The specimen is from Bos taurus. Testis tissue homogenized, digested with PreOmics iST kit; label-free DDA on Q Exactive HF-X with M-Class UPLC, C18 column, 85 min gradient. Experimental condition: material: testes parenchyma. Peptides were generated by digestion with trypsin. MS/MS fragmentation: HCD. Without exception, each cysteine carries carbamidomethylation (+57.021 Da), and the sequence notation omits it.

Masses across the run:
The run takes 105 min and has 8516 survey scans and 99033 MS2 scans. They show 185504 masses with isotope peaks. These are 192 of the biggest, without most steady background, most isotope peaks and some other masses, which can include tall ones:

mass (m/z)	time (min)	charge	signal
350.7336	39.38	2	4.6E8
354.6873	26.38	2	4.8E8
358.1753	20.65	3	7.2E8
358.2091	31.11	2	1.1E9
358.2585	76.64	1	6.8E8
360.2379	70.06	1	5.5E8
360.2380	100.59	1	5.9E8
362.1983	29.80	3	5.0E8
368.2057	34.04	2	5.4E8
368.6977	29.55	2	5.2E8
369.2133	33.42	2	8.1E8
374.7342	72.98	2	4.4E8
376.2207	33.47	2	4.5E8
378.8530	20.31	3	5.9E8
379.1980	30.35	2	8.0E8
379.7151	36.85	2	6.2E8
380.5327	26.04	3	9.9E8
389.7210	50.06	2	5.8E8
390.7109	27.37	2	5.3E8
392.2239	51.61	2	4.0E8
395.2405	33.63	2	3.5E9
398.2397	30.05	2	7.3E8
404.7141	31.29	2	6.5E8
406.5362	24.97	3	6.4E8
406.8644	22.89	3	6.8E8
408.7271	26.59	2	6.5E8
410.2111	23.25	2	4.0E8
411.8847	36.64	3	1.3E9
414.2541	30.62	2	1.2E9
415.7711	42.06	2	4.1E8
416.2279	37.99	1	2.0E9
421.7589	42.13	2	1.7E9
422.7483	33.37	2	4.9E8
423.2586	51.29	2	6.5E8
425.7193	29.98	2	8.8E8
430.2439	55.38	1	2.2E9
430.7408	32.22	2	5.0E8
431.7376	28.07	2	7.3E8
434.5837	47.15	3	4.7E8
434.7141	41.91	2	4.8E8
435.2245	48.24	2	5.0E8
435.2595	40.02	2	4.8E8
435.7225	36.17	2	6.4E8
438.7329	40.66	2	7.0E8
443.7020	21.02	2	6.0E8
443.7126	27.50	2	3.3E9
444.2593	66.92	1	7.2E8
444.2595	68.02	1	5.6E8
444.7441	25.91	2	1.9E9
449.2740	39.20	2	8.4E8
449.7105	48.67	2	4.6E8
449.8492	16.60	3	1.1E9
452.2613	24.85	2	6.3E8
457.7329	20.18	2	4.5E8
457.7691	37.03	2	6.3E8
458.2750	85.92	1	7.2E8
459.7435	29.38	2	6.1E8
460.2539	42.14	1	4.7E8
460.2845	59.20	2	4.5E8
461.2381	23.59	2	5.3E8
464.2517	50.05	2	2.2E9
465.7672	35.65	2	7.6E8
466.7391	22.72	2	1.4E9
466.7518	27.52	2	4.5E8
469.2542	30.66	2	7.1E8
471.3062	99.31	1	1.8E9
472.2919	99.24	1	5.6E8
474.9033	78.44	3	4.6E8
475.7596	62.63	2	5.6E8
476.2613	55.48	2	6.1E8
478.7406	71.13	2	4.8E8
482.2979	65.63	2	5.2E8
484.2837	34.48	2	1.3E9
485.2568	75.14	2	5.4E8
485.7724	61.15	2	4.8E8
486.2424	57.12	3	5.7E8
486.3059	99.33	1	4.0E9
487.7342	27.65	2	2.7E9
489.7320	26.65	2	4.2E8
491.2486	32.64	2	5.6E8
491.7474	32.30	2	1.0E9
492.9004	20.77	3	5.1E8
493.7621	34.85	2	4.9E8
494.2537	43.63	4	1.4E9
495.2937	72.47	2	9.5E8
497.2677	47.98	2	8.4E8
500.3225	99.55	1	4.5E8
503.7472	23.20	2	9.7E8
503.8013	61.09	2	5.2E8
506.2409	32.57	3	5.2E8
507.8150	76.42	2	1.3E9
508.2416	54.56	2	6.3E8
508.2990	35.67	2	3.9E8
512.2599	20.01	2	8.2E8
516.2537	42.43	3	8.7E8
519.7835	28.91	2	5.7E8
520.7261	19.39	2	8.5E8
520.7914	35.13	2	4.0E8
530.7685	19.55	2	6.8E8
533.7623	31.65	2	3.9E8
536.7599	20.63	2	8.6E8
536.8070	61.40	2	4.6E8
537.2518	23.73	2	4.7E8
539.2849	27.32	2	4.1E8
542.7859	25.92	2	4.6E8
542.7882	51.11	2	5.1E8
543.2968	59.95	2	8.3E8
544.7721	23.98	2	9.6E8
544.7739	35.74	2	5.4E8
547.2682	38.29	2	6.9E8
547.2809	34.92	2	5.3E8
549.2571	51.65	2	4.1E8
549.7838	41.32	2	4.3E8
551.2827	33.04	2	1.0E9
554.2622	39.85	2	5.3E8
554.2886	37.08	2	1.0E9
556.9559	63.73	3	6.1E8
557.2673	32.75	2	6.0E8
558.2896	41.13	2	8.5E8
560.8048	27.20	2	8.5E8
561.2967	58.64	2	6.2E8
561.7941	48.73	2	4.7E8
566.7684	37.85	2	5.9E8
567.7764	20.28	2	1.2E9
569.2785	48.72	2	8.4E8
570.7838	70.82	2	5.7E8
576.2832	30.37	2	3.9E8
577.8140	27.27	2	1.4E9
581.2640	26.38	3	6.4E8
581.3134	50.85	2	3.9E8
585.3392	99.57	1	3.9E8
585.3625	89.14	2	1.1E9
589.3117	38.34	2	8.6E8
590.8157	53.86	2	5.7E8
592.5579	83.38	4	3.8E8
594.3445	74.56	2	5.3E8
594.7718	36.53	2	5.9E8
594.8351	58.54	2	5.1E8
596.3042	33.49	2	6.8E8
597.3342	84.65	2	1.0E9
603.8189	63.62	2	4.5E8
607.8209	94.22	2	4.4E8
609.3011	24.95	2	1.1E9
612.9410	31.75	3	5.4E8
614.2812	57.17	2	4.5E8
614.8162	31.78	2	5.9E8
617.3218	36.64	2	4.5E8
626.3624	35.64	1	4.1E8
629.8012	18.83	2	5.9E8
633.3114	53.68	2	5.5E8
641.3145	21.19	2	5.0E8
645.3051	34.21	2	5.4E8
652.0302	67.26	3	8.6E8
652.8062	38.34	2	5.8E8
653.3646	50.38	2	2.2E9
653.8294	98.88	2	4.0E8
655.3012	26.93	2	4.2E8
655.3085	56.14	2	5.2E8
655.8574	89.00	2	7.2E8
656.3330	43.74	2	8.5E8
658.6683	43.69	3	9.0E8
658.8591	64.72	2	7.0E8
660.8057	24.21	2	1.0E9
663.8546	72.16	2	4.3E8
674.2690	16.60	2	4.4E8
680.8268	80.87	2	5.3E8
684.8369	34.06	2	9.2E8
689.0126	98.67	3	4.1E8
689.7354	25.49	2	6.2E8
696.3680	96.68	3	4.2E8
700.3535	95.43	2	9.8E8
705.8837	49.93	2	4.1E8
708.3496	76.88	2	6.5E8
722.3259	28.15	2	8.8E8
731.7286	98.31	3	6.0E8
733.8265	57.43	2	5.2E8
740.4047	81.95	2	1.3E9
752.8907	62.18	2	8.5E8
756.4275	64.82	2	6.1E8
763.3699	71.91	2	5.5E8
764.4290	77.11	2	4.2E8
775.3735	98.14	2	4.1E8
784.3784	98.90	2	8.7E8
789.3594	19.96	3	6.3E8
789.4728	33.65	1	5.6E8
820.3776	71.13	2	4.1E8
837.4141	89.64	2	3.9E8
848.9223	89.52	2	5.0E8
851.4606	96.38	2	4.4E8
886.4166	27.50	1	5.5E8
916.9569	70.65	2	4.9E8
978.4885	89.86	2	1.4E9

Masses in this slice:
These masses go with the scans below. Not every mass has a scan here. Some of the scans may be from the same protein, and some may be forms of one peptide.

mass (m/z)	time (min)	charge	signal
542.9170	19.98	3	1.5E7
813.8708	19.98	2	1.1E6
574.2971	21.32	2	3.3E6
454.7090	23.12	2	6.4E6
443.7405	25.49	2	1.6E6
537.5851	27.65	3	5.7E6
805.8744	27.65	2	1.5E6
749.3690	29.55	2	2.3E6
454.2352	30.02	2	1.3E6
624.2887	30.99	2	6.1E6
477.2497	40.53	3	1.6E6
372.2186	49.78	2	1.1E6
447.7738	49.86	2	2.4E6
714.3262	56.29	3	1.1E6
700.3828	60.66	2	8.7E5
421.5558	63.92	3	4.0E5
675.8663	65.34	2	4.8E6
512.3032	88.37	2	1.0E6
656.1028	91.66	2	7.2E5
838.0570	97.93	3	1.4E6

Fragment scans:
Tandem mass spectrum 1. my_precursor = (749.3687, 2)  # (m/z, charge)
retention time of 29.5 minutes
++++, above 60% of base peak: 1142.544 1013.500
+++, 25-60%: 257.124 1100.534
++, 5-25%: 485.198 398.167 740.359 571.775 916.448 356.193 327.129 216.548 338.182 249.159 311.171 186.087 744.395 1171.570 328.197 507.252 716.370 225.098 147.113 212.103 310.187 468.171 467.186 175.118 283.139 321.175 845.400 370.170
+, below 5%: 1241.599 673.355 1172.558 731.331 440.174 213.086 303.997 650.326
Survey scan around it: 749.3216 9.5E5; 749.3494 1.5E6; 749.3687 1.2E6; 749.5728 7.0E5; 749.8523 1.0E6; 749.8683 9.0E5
What each peak is:
ion	m/z
y11	1142.544
b3	257.124
precursor-H2O^2	740.359
y11^2	571.775
y9	916.448
b4	356.193
b4-H2O	338.182
b2	186.087
a4	328.197
y7	716.370
y1	175.118
Potential peptides:
  QGAVPEAEGAGVQER (98%)
Protein: Solute carrier family 38 member 10 (SLC38A10, A0A3Q1LQW5)
Likely co-fragmented peptide: DPNASPGDAGEQAIR/2 at m/z 749.35, with b2 213.086, b3 327.129, b4 398.167, b5 485.198, y7 744.395, y10 1013.500, y11 1100.534, y12 1171.570

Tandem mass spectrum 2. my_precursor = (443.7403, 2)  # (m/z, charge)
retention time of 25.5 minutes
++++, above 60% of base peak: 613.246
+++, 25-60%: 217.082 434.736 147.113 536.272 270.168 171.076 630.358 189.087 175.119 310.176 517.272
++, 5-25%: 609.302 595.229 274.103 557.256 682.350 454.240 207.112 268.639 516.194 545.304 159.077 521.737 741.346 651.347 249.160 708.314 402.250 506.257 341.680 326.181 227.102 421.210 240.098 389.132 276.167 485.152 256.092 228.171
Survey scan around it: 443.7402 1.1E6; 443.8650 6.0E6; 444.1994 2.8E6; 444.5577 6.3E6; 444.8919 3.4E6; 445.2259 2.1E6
What each peak is:
ion	m/z
precursor-H2O^2	434.736
y5	630.358
y1	175.119
y4	517.272
y3	402.250
b2-NH3	240.098
Potential peptides:
  QQLDNIR (80%)
Protein: Endonuclease III-like protein 1 (NTHL1, Q2KID2), if the peptide is right

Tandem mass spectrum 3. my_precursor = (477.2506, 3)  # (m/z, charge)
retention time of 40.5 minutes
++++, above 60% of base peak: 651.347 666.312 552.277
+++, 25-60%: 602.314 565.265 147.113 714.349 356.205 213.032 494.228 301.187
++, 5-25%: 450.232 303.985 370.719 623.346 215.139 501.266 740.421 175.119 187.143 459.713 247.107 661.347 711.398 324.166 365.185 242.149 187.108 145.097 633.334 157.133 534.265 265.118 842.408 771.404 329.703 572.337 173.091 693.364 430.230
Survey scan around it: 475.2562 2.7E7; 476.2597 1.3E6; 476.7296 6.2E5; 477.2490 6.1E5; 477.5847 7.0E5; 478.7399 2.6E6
What each peak is:
ion	m/z
b6	651.347
y6	666.312
b5	552.277
y6-CH4SO	602.314
y5	565.265
y1	147.113
y4	494.228
y3-CH4SO	301.187
internal-IT	215.139
y5-CH4SO	501.266
internal-IT-CO	187.143
b3	324.166
y3	365.185
b2	187.108
internal-TA-CO	145.097
b6-H2O	633.334
b5-H2O	534.265
internal-TA	173.091
y4-CH4SO	430.230
Potential peptides:
  VSHIDVITAEM(+15.99)AK (99%)
Protein: Structural maintenance of chromosomes protein 3 (SMC3, O97594)

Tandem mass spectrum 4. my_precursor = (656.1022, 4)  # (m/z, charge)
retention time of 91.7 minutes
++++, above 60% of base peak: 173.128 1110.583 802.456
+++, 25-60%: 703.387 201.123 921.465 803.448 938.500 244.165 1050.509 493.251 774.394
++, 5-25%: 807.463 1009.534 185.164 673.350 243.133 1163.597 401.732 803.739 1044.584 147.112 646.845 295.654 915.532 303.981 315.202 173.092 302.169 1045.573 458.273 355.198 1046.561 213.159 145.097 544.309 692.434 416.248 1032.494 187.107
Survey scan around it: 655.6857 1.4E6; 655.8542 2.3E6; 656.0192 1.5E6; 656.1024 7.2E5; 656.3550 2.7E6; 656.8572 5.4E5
What each peak is: nothing assigned
Potential peptides: unidentified
Part of the spectrum fits: TVTAMDVVYALK/2 at m/z 655.86, with y1 147.112, b2 201.123, b3 302.169, y6 692.434, y7 807.463, y8 938.500, y9 1009.534, y10 1110.583

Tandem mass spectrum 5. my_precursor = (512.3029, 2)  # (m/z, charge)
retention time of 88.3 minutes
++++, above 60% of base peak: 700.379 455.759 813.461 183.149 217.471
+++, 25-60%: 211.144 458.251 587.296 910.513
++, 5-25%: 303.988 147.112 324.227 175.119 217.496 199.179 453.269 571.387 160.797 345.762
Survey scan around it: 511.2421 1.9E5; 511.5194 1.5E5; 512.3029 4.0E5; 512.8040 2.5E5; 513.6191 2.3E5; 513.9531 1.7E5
What each peak is:
ion	m/z
y5	700.379
y7^2	455.759
y6	813.461
a2	183.149
b2	211.144
y3	458.251
y4	587.296
y7	910.513
b3	324.227
y1	175.119
internal-PLLE	453.269
Potential peptides:
  LPLLEPWR (99%)
Protein: MYG1 exonuclease (MYG1, Q58DG1)

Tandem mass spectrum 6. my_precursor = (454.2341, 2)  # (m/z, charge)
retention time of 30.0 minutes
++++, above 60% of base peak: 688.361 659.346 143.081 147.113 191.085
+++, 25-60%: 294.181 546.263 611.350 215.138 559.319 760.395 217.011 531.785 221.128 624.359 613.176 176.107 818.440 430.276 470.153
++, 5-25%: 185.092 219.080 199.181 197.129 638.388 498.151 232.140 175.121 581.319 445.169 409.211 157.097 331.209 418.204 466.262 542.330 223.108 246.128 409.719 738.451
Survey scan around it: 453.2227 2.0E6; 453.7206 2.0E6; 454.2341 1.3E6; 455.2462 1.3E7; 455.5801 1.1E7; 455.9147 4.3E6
What each peak is:
ion	m/z
y5	659.346
y4	546.263
y6	760.395
a2	221.128
y1	175.121
y3	418.204
Potential peptides:
  FTIQNER (99%)
Protein: Phospholipid scramblase 2 (PLSCR2, Q3ZBG9)
Likely co-fragmented peptide: SMEEVVGR/2 at m/z 453.72, with b2 219.080, y2 232.140, y3 331.209, y4 430.276, y5 559.319, y6 688.361

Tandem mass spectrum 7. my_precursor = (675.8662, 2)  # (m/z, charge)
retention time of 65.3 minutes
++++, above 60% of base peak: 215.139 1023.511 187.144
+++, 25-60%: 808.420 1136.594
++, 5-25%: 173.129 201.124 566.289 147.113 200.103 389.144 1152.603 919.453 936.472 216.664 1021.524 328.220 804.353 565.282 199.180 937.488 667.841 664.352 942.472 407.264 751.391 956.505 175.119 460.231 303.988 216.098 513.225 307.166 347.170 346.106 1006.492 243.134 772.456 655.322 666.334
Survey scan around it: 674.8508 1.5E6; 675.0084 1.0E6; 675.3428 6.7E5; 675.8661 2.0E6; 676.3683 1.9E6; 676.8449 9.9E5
What each peak is:
ion	m/z
b2	215.139
y9	1023.511
a2	187.144
y7	808.420
y10	1136.594
internal-IS-CO	173.129
internal-IS	201.124
y1	147.113
y8-NH3	919.453
y8	936.472
b3	328.220
y3	407.264
y6	751.391
y8-NH3^2	460.231
internal-SQ	216.098
y9-NH3	1006.492
Potential peptides:
  TLISQGSQEFLK (99%)
Protein: Cytochrome P450 family 4 subfamily F member 3 (LOC534967, A0AAA9T2J3)

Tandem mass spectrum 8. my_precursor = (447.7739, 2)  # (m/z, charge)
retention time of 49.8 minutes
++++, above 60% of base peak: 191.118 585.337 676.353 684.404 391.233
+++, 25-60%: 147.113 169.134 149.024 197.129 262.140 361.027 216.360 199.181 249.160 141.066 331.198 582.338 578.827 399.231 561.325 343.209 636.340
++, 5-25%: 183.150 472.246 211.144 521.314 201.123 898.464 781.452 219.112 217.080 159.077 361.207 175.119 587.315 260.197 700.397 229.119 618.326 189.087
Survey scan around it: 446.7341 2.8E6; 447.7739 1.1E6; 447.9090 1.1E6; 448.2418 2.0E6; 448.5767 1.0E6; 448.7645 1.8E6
What each peak is:
ion	m/z
y5	585.337
y6	684.404
y7^2	391.233
y3	343.209
a2	183.150
b2	211.144
y7	781.452
y1	175.119
Potential peptides:
  LPVLEPAR (99%)
Protein: Solute carrier family 38 member 10 (SLC38A10, A0A3Q1LQW5)

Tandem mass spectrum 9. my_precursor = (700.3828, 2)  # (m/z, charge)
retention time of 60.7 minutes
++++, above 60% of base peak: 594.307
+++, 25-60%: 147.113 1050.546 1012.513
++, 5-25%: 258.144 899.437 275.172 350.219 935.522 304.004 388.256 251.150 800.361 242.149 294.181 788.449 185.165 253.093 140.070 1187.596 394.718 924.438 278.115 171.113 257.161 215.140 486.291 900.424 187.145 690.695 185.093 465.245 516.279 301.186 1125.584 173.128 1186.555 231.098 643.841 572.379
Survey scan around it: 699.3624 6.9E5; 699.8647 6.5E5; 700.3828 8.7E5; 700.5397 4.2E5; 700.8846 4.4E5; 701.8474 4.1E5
What each peak is:
ion	m/z
y10^2	594.307
y1	147.113
y9	1050.546
b9	1012.513
y2-NH3	258.144
y2	275.172
b3	350.219
y8	935.522
y3	388.256
internal-IQ	242.149
y7	788.449
a2	185.165
internal-HD	253.093
y10	1187.596
y2-H2O	257.161
b4	465.245
b10	1125.584
y11^2	643.841
y5	572.379
Potential peptides:
  LVHDFTDAIIQK (99%)
Protein: Cytochrome P450 family 4 subfamily F member 3 (LOC534967, A0AAA9T2J3)

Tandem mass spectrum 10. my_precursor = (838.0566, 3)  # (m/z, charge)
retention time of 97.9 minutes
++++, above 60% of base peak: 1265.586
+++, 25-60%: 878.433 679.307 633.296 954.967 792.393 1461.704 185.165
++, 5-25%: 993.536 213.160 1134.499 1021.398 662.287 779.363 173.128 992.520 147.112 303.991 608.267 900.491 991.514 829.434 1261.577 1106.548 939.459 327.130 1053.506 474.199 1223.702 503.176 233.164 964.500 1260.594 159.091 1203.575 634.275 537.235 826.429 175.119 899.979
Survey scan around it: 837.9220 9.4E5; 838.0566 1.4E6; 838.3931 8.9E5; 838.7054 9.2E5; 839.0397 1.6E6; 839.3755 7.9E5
What each peak is:
ion	m/z
y11	1265.586
y6	679.307
y11^2	633.296
y7	792.393
b10	1134.499
b9	1021.398
y6-NH3	662.287
y1	147.112
y5	608.267
y8	939.459
internal-PDN	327.130
y9	1053.506
internal-PDNF	474.199
b4-H2O	503.176
b5	634.275
y4	537.235
Potential peptides:
  EDEFLSDGQLLPDNFIAACTEK (99%)
Protein: S-formylglutathione hydrolase (ESD, Q08E20)

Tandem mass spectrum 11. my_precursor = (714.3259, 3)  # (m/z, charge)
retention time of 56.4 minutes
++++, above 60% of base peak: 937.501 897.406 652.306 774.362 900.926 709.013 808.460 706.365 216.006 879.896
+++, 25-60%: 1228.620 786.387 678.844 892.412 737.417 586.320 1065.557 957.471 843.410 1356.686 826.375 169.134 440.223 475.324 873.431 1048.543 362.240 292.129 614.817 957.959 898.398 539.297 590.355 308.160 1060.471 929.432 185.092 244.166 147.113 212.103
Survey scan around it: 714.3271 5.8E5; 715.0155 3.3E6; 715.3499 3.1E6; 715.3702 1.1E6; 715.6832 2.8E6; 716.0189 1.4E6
What each peak is:
ion	m/z
y18^3	652.306
y16^2	879.896
y6	586.320
y17^2	929.432
y2	244.166
y1	147.113
Potential peptides:
  DAPVDQLGAEHCFDPSASPK (90%)
Protein: Endonuclease III-like protein 1 (NTHL1, Q2KID2)

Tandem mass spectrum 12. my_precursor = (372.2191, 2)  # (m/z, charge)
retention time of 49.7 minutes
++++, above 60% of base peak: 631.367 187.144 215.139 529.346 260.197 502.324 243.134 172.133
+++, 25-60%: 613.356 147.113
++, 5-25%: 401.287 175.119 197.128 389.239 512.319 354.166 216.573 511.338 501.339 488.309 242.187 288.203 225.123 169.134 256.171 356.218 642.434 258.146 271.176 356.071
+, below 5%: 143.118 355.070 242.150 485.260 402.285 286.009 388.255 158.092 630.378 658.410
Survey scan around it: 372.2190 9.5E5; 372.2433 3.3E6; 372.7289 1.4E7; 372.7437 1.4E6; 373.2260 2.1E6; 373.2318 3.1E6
What each peak is: nothing assigned
Potential peptides: unidentified

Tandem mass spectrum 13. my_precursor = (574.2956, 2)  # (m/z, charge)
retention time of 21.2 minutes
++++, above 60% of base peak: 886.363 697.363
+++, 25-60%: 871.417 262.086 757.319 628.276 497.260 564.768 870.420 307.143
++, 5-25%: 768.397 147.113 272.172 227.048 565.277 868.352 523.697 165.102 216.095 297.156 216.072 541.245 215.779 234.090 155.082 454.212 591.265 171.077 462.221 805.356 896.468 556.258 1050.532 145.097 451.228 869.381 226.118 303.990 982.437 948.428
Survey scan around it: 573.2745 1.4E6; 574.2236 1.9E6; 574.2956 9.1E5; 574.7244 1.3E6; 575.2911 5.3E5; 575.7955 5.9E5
What each peak is:
ion	m/z
y6	697.363
y10^2	497.260
y7	768.397
y2	272.172
internal-APQ	297.156
b2	155.082
y9	896.468
y11	1050.532
b6	451.228
internal-PGA	226.118
Potential peptides:
  PGPGAAPQAEPR (99%)
Protein: Solute carrier family 38 member 10 (SLC38A10, A0A3Q1LQW5)

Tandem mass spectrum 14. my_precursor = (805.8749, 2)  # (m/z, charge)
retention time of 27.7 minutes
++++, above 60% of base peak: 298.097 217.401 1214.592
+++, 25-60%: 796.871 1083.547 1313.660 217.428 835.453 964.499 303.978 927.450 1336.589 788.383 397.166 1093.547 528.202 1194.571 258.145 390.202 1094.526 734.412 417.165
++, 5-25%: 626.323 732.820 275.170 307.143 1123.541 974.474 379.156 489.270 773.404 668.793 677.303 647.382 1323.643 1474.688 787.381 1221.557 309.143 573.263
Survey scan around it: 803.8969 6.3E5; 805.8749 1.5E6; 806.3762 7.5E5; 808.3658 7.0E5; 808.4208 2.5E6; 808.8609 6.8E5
What each peak is:
ion	m/z
b2	298.097
y11	1214.592
precursor-H2O^2	796.871
y10	1083.547
y12	1313.660
y8	927.450
b12	1336.589
b3	397.166
b4	528.202
y2-NH3	258.145
y3	390.202
y5	626.323
b13^2	732.820
y2	275.170
b3-H2O	379.156
y4	489.270
b12^2	668.793
b11	1221.557
Potential peptides:
  HCVMGVTEAHVDQK (99%)
Protein: Glutamine amidotransferase class 1 domain containing 3 (GATD3, F6Q0E0)
Likely co-fragmented peptide: TGEETEETSSSNLVK/2 at m/z 805.87, with b4 417.165, y7 734.412, y8 835.453, y9 964.499, y10 1093.547

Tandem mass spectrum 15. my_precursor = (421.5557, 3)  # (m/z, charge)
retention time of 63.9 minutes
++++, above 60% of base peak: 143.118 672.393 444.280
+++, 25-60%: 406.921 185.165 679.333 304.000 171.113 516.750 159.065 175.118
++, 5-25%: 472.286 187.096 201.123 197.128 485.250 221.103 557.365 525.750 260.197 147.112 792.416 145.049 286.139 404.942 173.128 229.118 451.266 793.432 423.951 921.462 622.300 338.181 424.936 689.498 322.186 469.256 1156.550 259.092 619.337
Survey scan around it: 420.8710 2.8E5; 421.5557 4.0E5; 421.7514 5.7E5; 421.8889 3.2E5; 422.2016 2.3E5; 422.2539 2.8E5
What each peak is:
ion	m/z
a2	185.165
y5	679.333
y8-H2O^2	516.750
y1	175.118
y3	485.250
y8^2	525.750
y6	792.416
y7	921.462
y4	622.300
y2	322.186
Potential peptides:
  LVEELGHYFR (99%)
Protein: Cytochrome P450 family 4 subfamily F member 3 (LOC534967, A0AAA9T2J3)

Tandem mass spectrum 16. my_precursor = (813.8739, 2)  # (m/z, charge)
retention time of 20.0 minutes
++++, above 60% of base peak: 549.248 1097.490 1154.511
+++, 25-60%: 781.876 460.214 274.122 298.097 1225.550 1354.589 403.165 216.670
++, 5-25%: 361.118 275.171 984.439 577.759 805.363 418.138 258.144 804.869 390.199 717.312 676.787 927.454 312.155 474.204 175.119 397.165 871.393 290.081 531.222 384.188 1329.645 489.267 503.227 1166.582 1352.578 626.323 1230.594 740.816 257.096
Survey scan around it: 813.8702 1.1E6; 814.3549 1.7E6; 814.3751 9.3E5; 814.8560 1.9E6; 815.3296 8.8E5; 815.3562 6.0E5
Relative to scan 14, the neutral mass is about 16.00 Da heavier. Shared peaks include scan 14's b2, b3, y2, y3, y4, y5 and y8. Moved by the same mass, divided by the ion's charge: that scan's b12 to 1352.578, b12^2 to 676.787, b13^2 to 740.816, y11 to 1230.594, y12 to 1329.645.
What each peak is:
ion	m/z
precursor-CH4SO^2	781.876
b2	298.097
y2	275.171
precursor-NH3^2	805.363
y2-NH3	258.144
precursor-H2O^2	804.869
y3	390.199
b12^2	676.787
y8	927.454
b3	397.165
y12	1329.645
y4	489.267
y11-CH4SO	1166.582
b12	1352.578
y5	626.323
y11	1230.594
b13^2	740.816
Potential peptides:
  HCVM(+15.99)GVTEAHVDQK (99%)
Protein: Glutamine amidotransferase class 1 domain containing 3 (GATD3, F6Q0E0)

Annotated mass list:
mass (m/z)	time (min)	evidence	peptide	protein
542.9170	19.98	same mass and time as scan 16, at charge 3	HCVM(+15.99)GVTEAHVDQK	GATD3
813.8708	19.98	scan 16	HCVM(+15.99)GVTEAHVDQK	GATD3
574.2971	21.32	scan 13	PGPGAAPQAEPR	SLC38A10
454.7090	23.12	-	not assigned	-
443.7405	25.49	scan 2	QQLDNIR (uncertain)	NTHL1, if the peptide is right
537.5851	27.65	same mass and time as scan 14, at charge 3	HCVMGVTEAHVDQK	GATD3
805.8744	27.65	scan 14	HCVMGVTEAHVDQK	GATD3
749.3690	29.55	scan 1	QGAVPEAEGAGVQER	SLC38A10
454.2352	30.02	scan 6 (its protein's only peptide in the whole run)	FTIQNER	PLSCR2 (rests on one peptide)
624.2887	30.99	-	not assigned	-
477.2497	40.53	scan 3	VSHIDVITAEM(+15.99)AK	SMC3
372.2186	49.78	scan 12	not assigned	-
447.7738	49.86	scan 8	LPVLEPAR	SLC38A10
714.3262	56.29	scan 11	DAPVDQLGAEHCFDPSASPK	NTHL1
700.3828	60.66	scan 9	LVHDFTDAIIQK	Cytochrome P450 family 4 subfamily F member 3 (A0AAA9T2J3)
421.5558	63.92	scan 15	LVEELGHYFR	Cytochrome P450 family 4 subfamily F member 3 (A0AAA9T2J3)
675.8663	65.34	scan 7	TLISQGSQEFLK	Cytochrome P450 family 4 subfamily F member 3 (A0AAA9T2J3)
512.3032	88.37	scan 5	LPLLEPWR	MYG1
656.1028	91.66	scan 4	not assigned	-
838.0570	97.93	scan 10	EDEFLSDGQLLPDNFIAACTEK	ESD

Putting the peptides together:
- Scans 1, 8 and 13: 3 peptides of Solute carrier family 38 member 10 (SLC38A10, A0A3Q1LQW5). These scans cover residues 647-658 and 830-852 of its 1089 residues.
- Scans 7, 9 and 15: 3 peptides of Cytochrome P450 family 4 subfamily F member 3 (LOC534967, A0AAA9T2J3). These scans cover residues 94-103, 280-291 and 295-306 of its 540 residues.